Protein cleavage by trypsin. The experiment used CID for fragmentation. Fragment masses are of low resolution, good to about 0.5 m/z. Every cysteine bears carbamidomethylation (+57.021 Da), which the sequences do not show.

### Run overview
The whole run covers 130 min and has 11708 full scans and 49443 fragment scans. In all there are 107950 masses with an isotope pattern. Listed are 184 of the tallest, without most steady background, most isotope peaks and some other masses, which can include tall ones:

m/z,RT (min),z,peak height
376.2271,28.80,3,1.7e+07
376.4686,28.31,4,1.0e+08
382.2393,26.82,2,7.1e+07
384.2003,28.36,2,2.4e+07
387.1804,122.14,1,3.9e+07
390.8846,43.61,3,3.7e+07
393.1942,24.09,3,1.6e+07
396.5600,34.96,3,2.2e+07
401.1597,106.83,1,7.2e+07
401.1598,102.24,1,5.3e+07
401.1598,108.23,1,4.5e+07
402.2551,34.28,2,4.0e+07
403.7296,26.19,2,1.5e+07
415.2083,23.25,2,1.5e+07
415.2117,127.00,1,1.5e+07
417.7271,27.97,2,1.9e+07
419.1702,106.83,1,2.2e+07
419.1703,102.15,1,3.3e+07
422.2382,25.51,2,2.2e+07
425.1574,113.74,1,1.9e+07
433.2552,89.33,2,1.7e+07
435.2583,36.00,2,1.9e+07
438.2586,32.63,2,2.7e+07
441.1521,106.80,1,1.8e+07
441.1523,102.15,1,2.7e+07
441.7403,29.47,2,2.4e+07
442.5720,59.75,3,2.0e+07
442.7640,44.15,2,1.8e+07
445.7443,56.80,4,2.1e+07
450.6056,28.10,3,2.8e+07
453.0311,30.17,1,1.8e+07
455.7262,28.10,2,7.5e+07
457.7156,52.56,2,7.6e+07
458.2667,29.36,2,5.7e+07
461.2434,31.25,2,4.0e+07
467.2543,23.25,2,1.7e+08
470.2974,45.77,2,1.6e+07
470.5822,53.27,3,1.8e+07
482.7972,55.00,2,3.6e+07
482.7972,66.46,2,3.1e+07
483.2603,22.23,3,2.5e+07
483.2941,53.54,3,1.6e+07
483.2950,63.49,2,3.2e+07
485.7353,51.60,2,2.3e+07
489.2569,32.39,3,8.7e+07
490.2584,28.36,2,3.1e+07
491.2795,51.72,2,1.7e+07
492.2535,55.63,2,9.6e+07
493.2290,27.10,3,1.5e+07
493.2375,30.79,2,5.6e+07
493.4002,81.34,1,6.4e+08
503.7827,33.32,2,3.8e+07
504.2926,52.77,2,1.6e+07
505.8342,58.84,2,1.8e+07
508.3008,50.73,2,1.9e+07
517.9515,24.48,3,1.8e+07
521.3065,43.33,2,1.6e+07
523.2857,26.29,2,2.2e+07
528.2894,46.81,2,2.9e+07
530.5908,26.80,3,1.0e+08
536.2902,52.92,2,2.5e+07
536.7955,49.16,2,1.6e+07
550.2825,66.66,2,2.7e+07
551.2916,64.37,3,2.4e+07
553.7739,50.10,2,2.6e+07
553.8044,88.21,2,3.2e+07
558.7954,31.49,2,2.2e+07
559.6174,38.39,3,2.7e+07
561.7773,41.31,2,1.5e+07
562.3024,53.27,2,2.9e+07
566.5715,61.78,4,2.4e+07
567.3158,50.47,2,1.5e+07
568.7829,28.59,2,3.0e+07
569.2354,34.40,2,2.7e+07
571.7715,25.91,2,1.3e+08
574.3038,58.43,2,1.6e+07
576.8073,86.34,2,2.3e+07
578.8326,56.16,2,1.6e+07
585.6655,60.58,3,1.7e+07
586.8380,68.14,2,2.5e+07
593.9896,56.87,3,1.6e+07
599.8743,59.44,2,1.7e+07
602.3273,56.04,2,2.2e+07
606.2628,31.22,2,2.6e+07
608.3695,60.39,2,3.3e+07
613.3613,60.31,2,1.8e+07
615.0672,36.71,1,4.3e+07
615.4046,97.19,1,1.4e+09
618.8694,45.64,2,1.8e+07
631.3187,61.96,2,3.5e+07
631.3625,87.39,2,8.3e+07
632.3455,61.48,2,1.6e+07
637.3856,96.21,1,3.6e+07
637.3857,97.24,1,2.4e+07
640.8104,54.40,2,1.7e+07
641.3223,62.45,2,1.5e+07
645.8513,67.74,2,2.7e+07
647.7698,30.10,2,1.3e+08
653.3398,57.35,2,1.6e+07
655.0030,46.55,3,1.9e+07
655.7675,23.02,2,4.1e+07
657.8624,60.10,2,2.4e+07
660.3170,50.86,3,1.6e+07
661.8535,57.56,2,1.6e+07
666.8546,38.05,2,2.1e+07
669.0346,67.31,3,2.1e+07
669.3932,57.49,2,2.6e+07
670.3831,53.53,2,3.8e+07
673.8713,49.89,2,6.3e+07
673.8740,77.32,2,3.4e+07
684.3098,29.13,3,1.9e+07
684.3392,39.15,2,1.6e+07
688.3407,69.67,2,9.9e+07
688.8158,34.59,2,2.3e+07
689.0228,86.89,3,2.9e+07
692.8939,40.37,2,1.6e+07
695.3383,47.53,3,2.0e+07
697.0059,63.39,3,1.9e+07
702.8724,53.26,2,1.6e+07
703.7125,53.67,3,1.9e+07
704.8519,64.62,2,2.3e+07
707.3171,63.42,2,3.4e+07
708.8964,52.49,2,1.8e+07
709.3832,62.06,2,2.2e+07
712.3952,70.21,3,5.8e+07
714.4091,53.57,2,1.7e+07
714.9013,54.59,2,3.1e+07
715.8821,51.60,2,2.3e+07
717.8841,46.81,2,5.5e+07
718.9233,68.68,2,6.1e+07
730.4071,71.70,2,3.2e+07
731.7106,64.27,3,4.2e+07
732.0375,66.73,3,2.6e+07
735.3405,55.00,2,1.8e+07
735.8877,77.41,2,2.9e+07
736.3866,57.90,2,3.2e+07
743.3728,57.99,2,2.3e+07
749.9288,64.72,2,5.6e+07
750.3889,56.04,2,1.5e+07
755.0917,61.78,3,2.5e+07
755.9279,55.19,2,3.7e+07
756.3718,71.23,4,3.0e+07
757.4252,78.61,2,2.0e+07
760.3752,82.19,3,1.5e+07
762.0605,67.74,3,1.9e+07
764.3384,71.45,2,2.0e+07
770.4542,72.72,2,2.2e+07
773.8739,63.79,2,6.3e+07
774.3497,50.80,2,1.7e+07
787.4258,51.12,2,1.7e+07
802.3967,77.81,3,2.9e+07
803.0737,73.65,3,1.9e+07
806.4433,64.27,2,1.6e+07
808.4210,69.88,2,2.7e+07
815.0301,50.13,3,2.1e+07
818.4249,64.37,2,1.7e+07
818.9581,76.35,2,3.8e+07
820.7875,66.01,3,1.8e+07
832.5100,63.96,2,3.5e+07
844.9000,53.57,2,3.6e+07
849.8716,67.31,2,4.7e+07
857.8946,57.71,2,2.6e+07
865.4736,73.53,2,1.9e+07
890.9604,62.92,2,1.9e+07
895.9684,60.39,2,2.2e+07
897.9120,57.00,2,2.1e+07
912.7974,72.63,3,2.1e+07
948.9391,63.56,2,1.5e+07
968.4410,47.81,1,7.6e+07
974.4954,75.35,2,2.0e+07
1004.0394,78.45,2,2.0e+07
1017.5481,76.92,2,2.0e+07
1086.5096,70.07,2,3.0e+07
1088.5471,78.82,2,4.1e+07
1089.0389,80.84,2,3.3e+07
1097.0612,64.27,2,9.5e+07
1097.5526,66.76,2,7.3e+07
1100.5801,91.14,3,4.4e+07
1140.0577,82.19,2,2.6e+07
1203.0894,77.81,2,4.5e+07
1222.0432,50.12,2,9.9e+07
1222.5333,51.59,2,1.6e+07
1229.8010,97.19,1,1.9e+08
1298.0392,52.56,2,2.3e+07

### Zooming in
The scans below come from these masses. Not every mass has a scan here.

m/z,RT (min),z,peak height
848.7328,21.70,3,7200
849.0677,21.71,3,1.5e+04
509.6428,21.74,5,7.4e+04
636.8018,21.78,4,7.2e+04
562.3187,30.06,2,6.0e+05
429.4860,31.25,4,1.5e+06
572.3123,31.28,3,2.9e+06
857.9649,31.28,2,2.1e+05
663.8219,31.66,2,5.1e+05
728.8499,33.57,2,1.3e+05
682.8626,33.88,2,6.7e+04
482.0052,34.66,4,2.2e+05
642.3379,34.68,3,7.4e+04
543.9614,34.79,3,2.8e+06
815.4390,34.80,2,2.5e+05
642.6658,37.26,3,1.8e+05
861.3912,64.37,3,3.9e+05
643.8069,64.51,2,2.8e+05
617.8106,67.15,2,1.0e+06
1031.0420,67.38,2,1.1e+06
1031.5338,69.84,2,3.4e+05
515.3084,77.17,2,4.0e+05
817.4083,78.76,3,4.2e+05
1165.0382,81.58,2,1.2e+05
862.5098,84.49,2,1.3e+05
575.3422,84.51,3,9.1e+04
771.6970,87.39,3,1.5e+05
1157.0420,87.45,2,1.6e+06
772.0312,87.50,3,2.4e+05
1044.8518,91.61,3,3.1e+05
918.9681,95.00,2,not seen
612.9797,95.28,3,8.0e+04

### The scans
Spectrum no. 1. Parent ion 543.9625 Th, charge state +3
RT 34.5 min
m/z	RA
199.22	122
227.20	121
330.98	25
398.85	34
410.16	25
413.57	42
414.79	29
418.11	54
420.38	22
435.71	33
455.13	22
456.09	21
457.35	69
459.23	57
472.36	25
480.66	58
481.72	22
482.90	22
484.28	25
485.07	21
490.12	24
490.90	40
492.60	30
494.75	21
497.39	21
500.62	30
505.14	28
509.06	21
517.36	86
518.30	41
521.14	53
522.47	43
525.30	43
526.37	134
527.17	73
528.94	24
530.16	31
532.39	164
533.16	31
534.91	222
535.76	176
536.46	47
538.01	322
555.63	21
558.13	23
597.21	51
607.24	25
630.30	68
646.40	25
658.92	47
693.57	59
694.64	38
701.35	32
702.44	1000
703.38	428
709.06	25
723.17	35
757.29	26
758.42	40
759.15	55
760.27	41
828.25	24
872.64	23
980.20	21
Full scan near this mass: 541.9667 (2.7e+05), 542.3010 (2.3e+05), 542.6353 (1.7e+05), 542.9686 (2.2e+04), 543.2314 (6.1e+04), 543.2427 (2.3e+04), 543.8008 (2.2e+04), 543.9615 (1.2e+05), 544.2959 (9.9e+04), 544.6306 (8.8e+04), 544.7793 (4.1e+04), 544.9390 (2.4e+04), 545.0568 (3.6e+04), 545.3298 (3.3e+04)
Matched peaks:
418.11 y4
517.36 y5
646.40 y6
658.92 y12^2
702.44 y13^2
227.20 b2
757.29 b7
199.22 a2
538.01 precursor-H2O^3
Possible peptides:
- LLSEKGELNEVAAEK (prob. 0.95)

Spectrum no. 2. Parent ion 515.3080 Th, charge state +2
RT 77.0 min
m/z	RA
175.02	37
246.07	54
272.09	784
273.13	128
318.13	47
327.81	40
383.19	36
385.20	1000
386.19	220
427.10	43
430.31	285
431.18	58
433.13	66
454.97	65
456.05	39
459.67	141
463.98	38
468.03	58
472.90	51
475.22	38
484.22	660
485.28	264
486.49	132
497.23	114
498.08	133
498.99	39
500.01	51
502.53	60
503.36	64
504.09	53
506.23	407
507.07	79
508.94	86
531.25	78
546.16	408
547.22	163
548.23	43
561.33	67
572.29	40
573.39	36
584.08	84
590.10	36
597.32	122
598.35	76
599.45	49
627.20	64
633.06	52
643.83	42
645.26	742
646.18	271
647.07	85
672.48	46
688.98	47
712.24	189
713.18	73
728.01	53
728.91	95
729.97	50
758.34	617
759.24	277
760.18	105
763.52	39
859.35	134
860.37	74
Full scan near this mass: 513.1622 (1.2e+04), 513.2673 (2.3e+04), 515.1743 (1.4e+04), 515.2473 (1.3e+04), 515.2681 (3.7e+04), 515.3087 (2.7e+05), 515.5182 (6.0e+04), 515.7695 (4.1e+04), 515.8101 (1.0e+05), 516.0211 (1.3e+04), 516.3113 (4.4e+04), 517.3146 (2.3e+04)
Matched peaks:
175.02 y1
272.09 y2
385.20 y3
484.22 y4
597.32 y5
712.24 y6
859.35 y7
430.31 y7^2
318.13 b3
433.13 b4
546.16 b5
645.26 b6
758.34 b7
627.20 b6-H2O
506.23 precursor-H2O^2
386.19 y3 13C
485.28 y4 13C
547.22 b5 13C
646.18 b6 13C
713.18 y6 13C
759.24 b7 13C
860.37 y7 13C
Possible peptides:
- GLFDLVLPR (prob. 0.99)

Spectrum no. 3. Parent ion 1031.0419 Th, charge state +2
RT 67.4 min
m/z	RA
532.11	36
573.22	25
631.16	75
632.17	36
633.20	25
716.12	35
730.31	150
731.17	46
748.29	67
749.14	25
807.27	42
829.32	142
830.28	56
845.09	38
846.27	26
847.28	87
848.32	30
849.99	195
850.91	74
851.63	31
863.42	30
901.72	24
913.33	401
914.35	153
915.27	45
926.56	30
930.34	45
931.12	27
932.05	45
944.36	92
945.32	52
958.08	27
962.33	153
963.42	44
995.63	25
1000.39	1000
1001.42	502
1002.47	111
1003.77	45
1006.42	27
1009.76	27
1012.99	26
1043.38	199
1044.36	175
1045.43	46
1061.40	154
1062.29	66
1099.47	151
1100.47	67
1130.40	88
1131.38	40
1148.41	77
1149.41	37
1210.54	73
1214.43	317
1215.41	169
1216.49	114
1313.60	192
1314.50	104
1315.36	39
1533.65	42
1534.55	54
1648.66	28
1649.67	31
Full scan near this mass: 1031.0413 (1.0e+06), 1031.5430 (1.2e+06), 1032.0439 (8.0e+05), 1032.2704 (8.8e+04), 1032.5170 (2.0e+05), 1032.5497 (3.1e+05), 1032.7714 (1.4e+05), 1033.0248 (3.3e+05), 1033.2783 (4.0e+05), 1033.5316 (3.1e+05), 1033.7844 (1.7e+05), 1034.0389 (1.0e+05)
Matched peaks:
573.22 y5
913.33 y8
1000.39 y9
1099.47 y10
1214.43 y11
1313.60 y12
1533.65 y14
1648.66 y15
748.29 b7
847.28 b8
962.33 b9
1061.40 b10
1148.41 b11
730.31 b7-H2O
829.32 b8-H2O
944.36 b9-H2O
1043.38 b10-H2O
1130.40 b11-H2O
731.17 b7-H2O 13C
749.14 b7 13C
848.32 b8 13C
914.35 y8 13C
945.32 b9-H2O 13C
963.42 b9 13C
1001.42 y9 13C
1062.29 b10 13C
1100.47 y10 13C
1131.38 b11-H2O 13C
1149.41 b11 13C
1215.41 y11 13C
1314.50 y12 13C
1649.67 y15 13C
Possible peptides:
- VVTIDGYVDVSPNEEALLK (prob. 0.99)

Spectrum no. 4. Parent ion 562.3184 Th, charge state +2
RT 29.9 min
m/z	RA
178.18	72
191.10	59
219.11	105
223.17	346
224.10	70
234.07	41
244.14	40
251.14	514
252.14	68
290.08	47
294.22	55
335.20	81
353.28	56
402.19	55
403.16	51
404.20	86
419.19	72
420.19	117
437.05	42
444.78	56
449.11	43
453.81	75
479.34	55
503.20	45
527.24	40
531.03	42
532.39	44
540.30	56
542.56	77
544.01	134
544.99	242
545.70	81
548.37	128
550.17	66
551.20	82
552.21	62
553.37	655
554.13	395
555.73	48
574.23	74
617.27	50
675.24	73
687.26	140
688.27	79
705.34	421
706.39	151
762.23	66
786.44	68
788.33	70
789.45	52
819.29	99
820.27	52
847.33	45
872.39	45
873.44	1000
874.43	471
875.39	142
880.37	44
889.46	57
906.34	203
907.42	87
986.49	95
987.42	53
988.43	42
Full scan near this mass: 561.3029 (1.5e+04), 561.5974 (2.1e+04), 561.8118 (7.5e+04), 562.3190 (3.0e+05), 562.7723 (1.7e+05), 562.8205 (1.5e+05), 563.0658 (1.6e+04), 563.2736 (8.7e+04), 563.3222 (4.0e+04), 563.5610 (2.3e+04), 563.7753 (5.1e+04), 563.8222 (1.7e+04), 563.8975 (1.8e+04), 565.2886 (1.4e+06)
Matched peaks:
244.14 y2
404.20 y3
503.20 y4
574.23 y5
687.26 y6
786.44 y7
873.44 y8
986.49 y9
251.14 b2
880.37 b8
419.19 b4-H2O
420.19 b4-NH3
532.39 b5-H2O
223.17 a2
553.37 precursor-H2O^2
688.27 y6 13C
874.43 y8 13C
987.42 y9 13C
Possible peptides:
- HISVIAVCPK (prob. 0.99)

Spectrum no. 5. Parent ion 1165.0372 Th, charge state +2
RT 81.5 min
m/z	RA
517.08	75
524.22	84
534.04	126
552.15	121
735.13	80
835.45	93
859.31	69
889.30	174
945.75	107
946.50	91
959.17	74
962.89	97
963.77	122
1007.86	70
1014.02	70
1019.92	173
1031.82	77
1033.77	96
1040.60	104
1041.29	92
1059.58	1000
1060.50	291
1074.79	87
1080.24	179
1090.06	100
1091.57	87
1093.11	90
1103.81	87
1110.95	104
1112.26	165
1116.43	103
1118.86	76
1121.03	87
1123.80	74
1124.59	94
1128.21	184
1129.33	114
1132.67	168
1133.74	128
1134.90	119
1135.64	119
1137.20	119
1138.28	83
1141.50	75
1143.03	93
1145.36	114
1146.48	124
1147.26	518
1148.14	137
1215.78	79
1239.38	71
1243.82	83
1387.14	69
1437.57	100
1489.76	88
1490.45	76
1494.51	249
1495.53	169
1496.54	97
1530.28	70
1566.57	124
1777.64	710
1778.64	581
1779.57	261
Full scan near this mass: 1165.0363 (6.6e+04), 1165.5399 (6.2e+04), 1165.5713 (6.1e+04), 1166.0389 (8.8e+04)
Matched peaks:
1239.38 y10
1437.57 y12
1494.51 y13
1777.64 y16
889.30 y16^2
962.89 y17^2
552.15 b5
835.45 b8
534.04 b5-H2O
524.22 a5
1495.53 y13 13C
1778.64 y16 13C
Possible peptides:
- GLM(+15.99)SFPDAGPTSTDFIEDWVK (prob. 0.90)

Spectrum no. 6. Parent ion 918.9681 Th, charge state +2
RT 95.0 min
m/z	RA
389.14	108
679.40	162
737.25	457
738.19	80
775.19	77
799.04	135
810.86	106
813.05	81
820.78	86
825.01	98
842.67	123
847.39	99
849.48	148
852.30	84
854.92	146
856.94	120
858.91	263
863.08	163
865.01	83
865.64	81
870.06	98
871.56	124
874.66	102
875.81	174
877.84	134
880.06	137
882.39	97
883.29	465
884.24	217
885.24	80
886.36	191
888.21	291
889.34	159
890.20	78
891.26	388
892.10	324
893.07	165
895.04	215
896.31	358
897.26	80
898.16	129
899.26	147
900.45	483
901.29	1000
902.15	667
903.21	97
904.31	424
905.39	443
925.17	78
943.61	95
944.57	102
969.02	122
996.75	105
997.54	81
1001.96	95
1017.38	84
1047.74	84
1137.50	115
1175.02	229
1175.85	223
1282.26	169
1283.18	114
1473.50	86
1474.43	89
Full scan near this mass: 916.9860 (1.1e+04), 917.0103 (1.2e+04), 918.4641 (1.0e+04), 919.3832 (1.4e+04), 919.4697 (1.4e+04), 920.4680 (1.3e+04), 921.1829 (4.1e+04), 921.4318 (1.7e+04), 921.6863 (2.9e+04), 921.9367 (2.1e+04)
Matched peaks:
775.19 y6
1017.38 y8
1473.50 y12
737.25 y12^2
871.56 y7-NH3
1474.43 y12 13C
Possible peptides:
- TYVPEMVELLVDCLR (prob. 0.90)

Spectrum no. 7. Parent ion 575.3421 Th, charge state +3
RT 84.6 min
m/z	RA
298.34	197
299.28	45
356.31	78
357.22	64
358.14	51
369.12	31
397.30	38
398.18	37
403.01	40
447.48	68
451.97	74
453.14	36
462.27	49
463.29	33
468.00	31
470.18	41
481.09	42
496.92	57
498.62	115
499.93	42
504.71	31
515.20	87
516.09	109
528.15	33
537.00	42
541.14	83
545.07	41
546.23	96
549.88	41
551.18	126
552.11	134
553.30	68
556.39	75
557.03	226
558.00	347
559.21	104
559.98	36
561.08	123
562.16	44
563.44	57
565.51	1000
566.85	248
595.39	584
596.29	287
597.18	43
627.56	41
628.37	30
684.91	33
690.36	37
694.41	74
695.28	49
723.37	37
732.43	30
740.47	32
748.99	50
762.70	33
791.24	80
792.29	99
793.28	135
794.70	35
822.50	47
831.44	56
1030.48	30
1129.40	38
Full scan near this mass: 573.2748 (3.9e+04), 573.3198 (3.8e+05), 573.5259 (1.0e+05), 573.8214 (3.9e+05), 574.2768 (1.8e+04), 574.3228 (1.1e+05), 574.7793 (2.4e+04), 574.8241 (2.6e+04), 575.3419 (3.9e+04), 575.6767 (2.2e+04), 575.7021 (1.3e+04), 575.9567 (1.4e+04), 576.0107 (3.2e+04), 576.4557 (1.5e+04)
Matched peaks:
498.62 y4
595.39 y5
298.34 y5^2
694.41 y6
822.50 y7
447.48 y8^2
496.92 y9^2
470.18 b4
732.43 b6
831.44 b7
1030.48 b9
516.09 b9^2
565.51 b10^2
551.18 b5-H2O
596.29 y5 13C
Possible peptides:
- ENILVYVAQVPPLLR (prob. 0.99)

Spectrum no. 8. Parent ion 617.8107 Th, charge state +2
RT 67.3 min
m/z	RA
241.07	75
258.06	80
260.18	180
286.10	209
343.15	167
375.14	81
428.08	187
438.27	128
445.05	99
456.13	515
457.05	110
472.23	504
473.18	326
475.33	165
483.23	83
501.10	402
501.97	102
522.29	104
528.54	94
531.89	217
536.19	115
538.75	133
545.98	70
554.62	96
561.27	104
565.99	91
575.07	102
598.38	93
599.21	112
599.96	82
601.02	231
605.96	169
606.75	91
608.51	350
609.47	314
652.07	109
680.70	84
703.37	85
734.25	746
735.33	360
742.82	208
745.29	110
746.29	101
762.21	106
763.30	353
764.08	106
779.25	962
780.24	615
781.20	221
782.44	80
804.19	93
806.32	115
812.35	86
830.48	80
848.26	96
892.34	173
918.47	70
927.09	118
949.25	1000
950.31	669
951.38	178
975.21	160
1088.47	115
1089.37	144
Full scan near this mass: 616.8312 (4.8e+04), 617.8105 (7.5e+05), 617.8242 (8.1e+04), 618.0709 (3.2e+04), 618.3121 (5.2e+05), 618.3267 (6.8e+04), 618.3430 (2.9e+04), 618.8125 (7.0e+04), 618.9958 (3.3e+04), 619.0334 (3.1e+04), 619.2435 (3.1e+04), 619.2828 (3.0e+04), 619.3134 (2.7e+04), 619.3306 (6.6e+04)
Matched peaks:
260.18 y2
375.14 y3
472.23 y4
779.25 y6
892.34 y7
949.25 y8
475.33 y8^2
531.89 y9^2
286.10 b3
343.15 b4
456.13 b5
763.30 b7
1088.47 b10
745.29 b7-H2O
258.06 a3
608.51 precursor-H2O^2
457.05 b5 13C
780.24 y6 13C
950.31 y8 13C
Possible peptides:
- DGIGICFPDIK (prob. 0.99)

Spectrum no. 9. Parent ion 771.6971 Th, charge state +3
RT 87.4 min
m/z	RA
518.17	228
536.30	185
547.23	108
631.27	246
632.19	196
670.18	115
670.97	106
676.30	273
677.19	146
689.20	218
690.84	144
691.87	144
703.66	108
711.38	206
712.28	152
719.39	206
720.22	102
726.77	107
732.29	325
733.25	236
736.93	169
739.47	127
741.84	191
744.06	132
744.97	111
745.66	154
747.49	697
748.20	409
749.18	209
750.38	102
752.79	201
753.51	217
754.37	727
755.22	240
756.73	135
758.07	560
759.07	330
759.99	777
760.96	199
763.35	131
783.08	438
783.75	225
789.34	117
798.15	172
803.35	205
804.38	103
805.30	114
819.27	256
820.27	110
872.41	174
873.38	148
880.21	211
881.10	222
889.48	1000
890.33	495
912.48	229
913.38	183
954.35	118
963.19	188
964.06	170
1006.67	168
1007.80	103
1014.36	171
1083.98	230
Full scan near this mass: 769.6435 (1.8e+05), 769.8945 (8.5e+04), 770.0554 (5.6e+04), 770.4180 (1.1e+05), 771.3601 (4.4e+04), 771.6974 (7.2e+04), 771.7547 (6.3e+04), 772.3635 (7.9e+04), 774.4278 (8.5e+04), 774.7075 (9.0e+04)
Compared with scan 5, the neutral mass is about 15.99 Da lighter. The peaks in common include that scan's y16^2 and y17^2. Moved by the same mass: scan 5's b5 to 536.30.
Matched peaks:
547.23 y4
676.30 y5
789.34 y6
719.39 y12^2
747.49 y13^2
783.08 y14^2
889.48 y16^2
963.19 y17^2
1006.67 y18^2
536.30 b5
689.20 b14^2
1083.98 b20^2
518.17 b5-H2O
819.27 b8 or b16^2
677.19 y5 13C
Possible peptides:
- GLMSFPDAGPTSTDFIEDWVK (prob. 0.99)

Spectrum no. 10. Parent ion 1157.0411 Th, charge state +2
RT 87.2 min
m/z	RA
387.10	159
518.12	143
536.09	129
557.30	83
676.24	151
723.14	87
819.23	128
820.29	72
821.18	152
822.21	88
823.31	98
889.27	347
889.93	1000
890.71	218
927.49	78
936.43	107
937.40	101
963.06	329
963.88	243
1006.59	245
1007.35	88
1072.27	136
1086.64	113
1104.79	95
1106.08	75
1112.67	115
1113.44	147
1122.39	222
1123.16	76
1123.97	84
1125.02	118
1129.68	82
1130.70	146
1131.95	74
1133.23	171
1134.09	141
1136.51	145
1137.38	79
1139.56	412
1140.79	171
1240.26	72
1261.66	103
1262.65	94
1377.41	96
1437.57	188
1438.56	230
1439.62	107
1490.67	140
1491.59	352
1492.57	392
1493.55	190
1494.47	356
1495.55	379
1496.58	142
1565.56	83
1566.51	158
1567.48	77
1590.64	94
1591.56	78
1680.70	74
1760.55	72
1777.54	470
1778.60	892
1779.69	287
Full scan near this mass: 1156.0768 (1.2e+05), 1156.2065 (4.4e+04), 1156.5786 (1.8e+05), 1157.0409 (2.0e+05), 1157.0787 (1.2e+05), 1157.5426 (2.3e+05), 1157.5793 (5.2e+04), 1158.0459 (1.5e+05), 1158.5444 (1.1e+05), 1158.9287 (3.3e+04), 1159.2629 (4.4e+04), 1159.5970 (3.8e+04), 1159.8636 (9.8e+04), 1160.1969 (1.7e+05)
The same neutral mass as scan 9, at another charge and at about the same time. Recurring here: that scan's b5, y5, y16^2, y17^2 and y18^2.
Matched peaks:
676.24 y5
936.43 y7
1437.57 y12
1494.47 y13
1565.56 y14
1680.70 y15
1777.54 y16
889.27 y16^2
963.06 y17^2
1006.59 y18^2
536.09 b5
819.23 b8
1377.41 b14
1760.55 y16-NH3
518.12 b5-H2O
820.29 b8 13C
1495.55 y13 13C
Possible peptides:
- GLMSFPDAGPTSTDFIEDWVK (prob. 0.98)

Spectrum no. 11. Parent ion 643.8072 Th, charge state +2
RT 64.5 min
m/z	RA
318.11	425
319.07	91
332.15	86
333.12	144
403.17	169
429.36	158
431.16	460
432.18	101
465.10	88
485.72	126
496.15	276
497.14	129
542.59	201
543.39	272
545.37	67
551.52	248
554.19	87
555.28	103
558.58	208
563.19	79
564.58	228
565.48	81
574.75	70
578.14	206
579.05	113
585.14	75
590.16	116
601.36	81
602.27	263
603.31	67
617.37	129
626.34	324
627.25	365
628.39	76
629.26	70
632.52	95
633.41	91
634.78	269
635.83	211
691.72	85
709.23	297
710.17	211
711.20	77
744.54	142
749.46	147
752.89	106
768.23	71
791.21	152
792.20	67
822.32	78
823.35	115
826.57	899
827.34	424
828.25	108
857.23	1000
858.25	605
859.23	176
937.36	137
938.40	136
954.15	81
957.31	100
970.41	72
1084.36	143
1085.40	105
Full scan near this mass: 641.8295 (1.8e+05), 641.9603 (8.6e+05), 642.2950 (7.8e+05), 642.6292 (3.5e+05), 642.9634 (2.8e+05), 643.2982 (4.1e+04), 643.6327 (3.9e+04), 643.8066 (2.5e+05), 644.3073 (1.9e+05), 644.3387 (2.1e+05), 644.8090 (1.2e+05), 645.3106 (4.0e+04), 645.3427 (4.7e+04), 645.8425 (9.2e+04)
Matched peaks:
333.12 y2
496.15 y3
709.23 y5
822.32 y6
937.36 y7
1084.36 y8
465.10 b4
578.14 b5
791.21 b7
954.15 b8
332.15 b3-H2O
634.78 precursor-H2O^2
792.20 b7 13C
1085.40 y8 13C
Possible peptides:
- SDFDINVYWK (prob. 0.90)

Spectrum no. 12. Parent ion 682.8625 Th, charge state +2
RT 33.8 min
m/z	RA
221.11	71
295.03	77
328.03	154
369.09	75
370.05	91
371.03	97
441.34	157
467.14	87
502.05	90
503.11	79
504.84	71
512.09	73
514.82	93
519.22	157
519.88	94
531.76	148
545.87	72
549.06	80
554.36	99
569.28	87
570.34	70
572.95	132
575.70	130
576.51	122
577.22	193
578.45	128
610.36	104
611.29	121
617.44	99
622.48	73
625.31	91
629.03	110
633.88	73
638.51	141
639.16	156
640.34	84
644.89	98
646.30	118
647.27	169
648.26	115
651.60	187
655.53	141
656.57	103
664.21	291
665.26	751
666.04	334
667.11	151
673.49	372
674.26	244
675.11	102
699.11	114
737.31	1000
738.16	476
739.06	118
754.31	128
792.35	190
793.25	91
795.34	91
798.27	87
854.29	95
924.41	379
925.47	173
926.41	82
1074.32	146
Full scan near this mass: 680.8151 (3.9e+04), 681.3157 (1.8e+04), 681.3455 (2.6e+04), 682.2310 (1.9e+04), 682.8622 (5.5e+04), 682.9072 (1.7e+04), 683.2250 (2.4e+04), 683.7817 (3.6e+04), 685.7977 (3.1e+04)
Matched peaks:
502.05 y5
639.16 y6
754.31 y7
924.41 y9
519.22 y10^2
625.31 y12^2
328.03 b3
441.34 b4
512.09 b5
611.29 b6
737.31 y7-NH3
673.49 precursor-H2O^2
640.34 y6 13C
738.16 y7-NH3 13C
925.47 y9 13C
Possible peptides:
- DVLIAVDHGPNSK (prob. 0.95)

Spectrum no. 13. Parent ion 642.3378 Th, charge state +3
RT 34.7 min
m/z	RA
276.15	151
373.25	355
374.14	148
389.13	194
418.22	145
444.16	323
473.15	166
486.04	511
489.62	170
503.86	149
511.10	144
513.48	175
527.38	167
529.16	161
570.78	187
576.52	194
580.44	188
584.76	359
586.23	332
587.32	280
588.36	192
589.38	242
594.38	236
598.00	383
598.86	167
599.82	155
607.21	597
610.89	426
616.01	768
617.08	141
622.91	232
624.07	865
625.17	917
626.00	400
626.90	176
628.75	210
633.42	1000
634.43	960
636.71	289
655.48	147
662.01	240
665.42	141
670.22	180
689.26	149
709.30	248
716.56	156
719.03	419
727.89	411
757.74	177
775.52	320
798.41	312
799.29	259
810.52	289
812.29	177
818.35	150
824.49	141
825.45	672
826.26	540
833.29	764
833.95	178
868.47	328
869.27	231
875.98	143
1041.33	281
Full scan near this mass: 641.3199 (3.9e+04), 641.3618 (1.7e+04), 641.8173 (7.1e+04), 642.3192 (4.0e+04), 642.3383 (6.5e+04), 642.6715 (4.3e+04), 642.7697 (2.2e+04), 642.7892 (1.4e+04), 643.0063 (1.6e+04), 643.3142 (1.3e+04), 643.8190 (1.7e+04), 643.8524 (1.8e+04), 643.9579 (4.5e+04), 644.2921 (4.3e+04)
Matched peaks:
529.16 y10^2
825.45 y16^2
276.15 b2
812.29 b7
584.76 b11^2
670.22 b13^2
875.98 b17^2
810.52 b16-H2O^2
636.71 precursor-H2O^3
Possible peptides:
- FKAEQAHGANNGLDIALR (prob. 0.90)

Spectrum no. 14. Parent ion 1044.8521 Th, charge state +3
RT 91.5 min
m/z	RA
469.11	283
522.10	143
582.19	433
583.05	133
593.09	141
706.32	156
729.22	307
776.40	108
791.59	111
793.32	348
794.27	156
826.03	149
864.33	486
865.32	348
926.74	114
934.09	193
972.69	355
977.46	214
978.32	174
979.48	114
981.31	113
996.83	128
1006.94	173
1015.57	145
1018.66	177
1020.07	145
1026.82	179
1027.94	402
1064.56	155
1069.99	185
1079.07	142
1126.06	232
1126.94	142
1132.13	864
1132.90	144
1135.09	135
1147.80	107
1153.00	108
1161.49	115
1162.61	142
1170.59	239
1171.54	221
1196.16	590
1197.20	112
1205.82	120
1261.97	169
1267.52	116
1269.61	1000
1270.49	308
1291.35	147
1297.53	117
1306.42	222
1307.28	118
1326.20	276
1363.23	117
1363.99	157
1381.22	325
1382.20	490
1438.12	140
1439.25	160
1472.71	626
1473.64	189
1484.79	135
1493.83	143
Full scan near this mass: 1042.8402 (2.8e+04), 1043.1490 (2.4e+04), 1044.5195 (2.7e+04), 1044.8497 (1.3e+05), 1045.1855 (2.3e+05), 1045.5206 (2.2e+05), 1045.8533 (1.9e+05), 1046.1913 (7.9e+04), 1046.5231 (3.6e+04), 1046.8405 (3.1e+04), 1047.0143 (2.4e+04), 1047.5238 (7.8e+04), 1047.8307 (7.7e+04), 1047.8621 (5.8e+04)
Matched peaks:
522.10 y4
593.09 y5
706.32 y6
793.32 y7
864.33 y8
977.46 y9
1064.56 y10
791.59 y15^2
1381.22 y25^2
1438.12 y26^2
469.11 b5
776.40 b14^2
826.03 b15^2
934.09 b17^2
1135.09 b21^2
1170.59 b22^2
1493.83 b28^2
1126.06 b21-H2O^2
1484.79 b28-H2O^2
1306.42 b12-NH3 or b25^2
865.32 y8 13C
Possible peptides:
- SGINPDDLVFHQLDVTDSDSIASLADFIK (prob. 0.99)

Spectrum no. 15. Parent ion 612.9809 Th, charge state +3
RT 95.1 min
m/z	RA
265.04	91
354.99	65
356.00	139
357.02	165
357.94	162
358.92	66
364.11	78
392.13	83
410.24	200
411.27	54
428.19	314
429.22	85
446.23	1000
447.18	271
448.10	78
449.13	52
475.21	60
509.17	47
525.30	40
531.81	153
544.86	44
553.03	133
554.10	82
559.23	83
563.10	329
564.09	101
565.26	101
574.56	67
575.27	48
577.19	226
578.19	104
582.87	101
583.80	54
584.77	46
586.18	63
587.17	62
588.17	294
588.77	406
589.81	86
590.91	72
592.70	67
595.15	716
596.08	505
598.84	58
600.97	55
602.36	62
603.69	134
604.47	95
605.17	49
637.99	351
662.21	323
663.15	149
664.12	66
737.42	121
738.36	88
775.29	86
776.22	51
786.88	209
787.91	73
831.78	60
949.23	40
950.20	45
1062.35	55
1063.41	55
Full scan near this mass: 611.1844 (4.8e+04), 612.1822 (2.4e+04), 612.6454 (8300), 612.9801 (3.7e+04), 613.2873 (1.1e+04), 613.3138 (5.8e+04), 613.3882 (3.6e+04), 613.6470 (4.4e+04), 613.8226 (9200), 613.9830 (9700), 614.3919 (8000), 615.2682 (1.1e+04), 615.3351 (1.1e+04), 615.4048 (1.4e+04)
Matched peaks:
563.10 y4
662.21 y5
559.23 y9^2
737.42 y12^2
786.88 y13^2
265.04 b2
364.11 b3
475.21 b8^2
1062.35 b9
531.81 b9^2
588.77 b10^2
637.99 b11^2
775.29 y6 or b13^2
564.09 y4 13C
663.15 y5 13C
Possible peptides:
- TYVPEMVELLVDCLR (prob. 0.90)

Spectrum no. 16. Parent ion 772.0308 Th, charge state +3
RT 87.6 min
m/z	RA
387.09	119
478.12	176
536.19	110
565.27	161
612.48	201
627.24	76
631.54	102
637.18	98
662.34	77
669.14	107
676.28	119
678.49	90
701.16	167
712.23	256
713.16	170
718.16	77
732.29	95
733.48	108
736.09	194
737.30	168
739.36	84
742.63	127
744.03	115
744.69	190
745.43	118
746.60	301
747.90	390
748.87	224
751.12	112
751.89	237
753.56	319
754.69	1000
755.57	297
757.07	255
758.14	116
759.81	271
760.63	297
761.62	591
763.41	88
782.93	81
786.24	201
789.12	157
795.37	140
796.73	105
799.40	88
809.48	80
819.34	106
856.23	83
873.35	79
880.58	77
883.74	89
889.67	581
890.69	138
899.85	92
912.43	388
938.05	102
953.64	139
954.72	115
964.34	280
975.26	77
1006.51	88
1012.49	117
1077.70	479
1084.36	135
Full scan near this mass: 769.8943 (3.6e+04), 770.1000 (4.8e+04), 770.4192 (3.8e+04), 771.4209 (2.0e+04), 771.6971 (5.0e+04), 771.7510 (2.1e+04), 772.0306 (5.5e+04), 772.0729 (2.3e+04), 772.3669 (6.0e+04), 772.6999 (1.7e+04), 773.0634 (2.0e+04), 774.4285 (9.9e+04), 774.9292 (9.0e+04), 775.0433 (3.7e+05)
Matched peaks:
676.28 y5
747.90 y13^2
889.67 y16^2
1006.51 y18^2
536.19 b5
880.58 y16-H2O^2
819.34 b8 or b16^2
Possible peptides:
- GLMSFPDAGPTSTDFIEDWVK isolated at M+1 (prob. 0.40)

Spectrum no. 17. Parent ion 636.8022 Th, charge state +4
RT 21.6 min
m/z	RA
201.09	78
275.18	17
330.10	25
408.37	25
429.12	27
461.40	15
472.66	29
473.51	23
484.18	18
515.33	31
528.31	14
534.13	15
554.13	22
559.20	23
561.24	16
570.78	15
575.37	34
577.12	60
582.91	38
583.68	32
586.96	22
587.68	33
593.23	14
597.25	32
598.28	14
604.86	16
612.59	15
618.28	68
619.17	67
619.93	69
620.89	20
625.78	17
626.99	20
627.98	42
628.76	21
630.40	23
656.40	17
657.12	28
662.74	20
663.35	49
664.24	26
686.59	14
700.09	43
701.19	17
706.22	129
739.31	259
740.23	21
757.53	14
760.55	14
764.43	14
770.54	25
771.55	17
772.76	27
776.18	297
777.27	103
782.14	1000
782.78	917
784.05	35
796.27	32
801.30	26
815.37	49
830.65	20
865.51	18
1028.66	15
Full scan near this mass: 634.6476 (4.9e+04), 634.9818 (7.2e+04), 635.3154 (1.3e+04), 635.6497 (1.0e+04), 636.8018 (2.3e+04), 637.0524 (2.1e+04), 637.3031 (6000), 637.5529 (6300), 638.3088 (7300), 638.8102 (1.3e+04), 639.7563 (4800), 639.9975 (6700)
Matched peaks:
739.31 y19^3
782.14 y20^3
201.09 b2
330.10 b3
429.12 b4
776.18 y20-H2O^3
Possible peptides:
- TVEVEEEEEPKEGDEKPEGEKK (prob. 0.90)

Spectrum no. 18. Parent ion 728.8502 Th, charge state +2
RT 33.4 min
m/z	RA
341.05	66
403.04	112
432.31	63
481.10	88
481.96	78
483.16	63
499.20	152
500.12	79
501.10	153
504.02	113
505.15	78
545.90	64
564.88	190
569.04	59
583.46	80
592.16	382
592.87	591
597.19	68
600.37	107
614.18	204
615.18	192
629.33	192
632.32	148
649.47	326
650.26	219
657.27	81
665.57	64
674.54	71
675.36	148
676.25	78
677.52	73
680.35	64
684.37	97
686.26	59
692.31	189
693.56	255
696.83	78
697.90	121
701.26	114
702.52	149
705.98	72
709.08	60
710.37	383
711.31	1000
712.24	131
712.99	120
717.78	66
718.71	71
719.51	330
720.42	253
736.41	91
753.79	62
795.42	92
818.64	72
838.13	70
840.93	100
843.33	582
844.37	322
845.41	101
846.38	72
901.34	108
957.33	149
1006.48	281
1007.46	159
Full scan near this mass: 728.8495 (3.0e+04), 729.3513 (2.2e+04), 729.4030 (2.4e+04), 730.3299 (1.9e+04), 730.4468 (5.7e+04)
Matched peaks:
403.04 y3
504.02 y4
843.33 y7
957.33 y8
592.16 y10^2
614.18 b6
711.31 b7
597.19 b6-NH3
719.51 precursor-H2O^2
712.24 b7 13C
844.37 y7 13C
Possible peptides:
- GTDPENPELTVER (prob. 0.99)

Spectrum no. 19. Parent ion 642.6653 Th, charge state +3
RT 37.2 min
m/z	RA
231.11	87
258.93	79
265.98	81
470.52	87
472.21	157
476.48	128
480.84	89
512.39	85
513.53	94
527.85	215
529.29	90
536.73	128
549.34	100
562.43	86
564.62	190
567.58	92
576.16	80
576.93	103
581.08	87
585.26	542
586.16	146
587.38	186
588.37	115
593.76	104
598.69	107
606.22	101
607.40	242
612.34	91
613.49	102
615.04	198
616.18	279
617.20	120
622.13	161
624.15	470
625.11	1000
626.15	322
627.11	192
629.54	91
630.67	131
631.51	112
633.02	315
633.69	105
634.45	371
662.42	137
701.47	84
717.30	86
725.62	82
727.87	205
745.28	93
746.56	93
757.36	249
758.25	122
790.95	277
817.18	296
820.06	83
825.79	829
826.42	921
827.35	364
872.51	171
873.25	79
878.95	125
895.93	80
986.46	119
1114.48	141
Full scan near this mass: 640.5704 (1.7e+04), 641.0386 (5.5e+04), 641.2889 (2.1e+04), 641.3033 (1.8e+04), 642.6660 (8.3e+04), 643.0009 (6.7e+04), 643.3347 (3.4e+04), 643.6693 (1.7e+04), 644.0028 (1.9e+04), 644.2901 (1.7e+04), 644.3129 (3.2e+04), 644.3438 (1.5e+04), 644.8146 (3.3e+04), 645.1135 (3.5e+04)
Matched peaks:
472.21 y4
587.38 y5
757.36 y7
872.51 y8
986.46 y9
529.29 y10^2
1114.48 y11
825.79 y16^2
527.85 b10^2
585.26 b11^2
727.87 b14^2
820.06 b16^2
258.93 b2-NH3
576.16 b11-H2O^2 or a5
758.25 y7 13C
Possible peptides:
- FKAEQAHGANN(+0.98)GLDIALR (prob. 0.95)

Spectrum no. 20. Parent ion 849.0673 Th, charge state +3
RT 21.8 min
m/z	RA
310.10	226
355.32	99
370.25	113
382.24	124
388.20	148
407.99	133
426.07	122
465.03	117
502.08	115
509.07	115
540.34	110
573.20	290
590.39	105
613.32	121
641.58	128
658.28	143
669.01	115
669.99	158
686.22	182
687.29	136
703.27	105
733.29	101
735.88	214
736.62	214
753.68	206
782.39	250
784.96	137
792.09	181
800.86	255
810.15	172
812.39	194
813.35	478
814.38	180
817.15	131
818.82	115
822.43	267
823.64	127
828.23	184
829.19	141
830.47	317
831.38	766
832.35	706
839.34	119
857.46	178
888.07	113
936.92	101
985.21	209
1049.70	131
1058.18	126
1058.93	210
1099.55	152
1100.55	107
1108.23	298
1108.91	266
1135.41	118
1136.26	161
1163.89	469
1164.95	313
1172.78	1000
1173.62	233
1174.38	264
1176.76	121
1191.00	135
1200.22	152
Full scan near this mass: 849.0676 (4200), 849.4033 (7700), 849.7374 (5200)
Matched peaks:
590.39 y5
735.88 y13^2
1108.23 y19^2
1172.78 y20^2
1135.41 b20^2
540.34 b5-H2O
800.86 b14^2 or y14^2
Possible peptides:
- TVEVEEEEEPKEGDEKPEGEKK isolated at M+1 (prob. 0.90)

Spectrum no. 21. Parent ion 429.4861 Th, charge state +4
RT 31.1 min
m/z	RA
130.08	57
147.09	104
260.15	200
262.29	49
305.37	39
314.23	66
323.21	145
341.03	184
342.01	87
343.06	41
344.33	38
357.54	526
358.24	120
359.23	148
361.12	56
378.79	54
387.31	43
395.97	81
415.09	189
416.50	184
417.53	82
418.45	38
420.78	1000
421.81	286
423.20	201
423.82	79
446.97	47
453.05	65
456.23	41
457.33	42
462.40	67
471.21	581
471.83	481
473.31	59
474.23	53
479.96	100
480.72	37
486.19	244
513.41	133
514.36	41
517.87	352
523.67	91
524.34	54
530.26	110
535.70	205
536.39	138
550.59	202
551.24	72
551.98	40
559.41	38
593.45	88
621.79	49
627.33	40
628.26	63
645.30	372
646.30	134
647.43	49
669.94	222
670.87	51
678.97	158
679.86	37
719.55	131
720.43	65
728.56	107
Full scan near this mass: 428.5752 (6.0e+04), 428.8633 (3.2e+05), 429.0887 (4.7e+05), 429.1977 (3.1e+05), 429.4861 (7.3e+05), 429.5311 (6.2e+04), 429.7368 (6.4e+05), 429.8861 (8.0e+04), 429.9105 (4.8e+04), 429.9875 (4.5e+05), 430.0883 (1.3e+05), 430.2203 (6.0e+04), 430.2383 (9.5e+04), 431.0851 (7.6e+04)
Matched peaks:
147.09 y1
260.15 y2
359.23 y3
473.31 y4
530.26 y5
645.30 y6
323.21 y6^2
551.24 y10^2
486.19 b4
471.21 b8^2
535.70 b9^2
593.45 b10^2
621.79 b11^2
415.09 b11^3
678.97 b12^2
728.56 b13^2
456.23 y4-NH3
627.33 y6-H2O
628.26 y6-NH3
669.94 b12-H2O^2
719.55 b13-H2O^2
357.54 b9^3 or b6^2
646.30 y6 13C
Possible peptides:
- KEEVKVEVEDGNVLK (prob. 0.99)

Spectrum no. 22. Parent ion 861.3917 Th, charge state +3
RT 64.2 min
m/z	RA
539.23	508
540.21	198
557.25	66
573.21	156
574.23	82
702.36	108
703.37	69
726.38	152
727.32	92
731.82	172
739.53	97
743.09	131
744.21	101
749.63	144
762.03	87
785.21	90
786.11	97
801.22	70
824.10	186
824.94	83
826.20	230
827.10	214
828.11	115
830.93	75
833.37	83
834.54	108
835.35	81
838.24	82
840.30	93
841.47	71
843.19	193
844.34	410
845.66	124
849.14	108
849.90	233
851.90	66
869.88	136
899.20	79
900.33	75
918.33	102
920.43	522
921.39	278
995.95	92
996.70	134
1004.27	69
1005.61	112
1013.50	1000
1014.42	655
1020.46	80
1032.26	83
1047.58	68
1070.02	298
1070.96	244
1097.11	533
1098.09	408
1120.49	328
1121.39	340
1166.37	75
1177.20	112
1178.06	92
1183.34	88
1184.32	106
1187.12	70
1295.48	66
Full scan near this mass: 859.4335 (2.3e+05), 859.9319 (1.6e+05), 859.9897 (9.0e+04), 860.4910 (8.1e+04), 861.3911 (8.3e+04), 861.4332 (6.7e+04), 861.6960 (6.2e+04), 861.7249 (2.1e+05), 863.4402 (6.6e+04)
Matched peaks:
1047.58 y10
869.88 y16^2
920.43 y17^2
1013.50 y18^2
1070.02 y19^2
1120.49 y20^2
1177.20 y21^2
785.21 y21^3
557.25 b5
844.34 b7
539.23 b5-H2O
726.38 b6-NH3
540.21 b5-H2O 13C
727.32 b6-NH3 13C
Possible peptides:
- DNLTLWTSDMQDDGADEIKEASK (prob. 0.90)

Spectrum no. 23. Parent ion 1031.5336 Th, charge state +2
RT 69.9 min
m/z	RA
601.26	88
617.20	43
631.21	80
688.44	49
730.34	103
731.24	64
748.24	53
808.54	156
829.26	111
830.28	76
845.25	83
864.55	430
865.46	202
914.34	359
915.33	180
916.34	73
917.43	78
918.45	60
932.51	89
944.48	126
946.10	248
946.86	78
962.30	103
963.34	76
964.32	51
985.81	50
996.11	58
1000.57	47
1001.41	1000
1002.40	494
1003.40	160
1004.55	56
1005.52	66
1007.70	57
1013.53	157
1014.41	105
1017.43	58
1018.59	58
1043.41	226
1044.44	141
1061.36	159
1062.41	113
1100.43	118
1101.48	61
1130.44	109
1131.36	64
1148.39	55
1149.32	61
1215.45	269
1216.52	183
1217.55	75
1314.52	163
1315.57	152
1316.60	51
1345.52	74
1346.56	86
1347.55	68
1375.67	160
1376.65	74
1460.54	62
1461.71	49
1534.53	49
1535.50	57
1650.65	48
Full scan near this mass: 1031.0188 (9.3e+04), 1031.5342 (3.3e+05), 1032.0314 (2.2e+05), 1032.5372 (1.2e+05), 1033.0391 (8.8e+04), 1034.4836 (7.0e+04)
Compared with scan 3, this peptide measures about 0.98 Da heavier. The peaks in common include scan 3's b7, b9, b10 and b11.
Matched peaks:
914.34 y8
1001.41 y9
1100.43 y10
1215.45 y11
1314.52 y12
1534.53 y14
932.51 y17^2
748.24 b7
962.30 b9
1061.36 b10
1148.39 b11
1460.54 y13-NH3
829.26 b8-H2O
1043.41 b10-H2O
1130.44 b11-H2O
730.34 y13-H2O^2 or b7-H2O
915.33 y8 13C
963.34 b9 13C
1002.40 y9 13C
1044.44 b10-H2O 13C
1062.41 b10 13C
1101.48 y10 13C
1131.36 b11-H2O 13C
1216.52 y11 13C
1315.57 y12 13C
1461.71 y13-NH3 13C
1535.50 y14 13C
Possible peptides:
- VVTIDGYVDVSPN(+0.98)EEALLK (prob. 0.80)

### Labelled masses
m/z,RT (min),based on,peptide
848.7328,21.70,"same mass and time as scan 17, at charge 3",TVEVEEEEEPKEGDEKPEGEKK
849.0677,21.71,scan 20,TVEVEEEEEPKEGDEKPEGEKK isolated at M+1
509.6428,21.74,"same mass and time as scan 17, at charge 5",TVEVEEEEEPKEGDEKPEGEKK
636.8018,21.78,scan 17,TVEVEEEEEPKEGDEKPEGEKK
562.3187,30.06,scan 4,HISVIAVCPK
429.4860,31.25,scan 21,KEEVKVEVEDGNVLK
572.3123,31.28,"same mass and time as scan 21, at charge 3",KEEVKVEVEDGNVLK
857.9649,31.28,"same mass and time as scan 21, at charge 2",KEEVKVEVEDGNVLK
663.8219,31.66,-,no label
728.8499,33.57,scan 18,GTDPENPELTVER
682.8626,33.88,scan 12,DVLIAVDHGPNSK
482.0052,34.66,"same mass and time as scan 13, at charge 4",FKAEQAHGANNGLDIALR
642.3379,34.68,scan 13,FKAEQAHGANNGLDIALR
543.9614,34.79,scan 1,LLSEKGELNEVAAEK
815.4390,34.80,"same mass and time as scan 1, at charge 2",LLSEKGELNEVAAEK
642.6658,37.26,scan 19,FKAEQAHGANN(+0.98)GLDIALR
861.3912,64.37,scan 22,DNLTLWTSDMQDDGADEIKEASK
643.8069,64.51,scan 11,SDFDINVYWK
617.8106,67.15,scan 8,DGIGICFPDIK
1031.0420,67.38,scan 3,VVTIDGYVDVSPNEEALLK
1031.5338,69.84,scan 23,VVTIDGYVDVSPN(+0.98)EEALLK (uncertain)
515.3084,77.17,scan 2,GLFDLVLPR
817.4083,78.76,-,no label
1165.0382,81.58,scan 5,GLM(+15.99)SFPDAGPTSTDFIEDWVK
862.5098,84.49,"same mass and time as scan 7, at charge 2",ENILVYVAQVPPLLR
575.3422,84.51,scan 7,ENILVYVAQVPPLLR
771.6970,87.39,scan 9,GLMSFPDAGPTSTDFIEDWVK
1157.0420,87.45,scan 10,GLMSFPDAGPTSTDFIEDWVK
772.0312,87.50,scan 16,GLMSFPDAGPTSTDFIEDWVK isolated at M+1 (only a guess)
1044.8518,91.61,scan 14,SGINPDDLVFHQLDVTDSDSIASLADFIK
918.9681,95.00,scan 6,TYVPEMVELLVDCLR
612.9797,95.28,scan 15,TYVPEMVELLVDCLR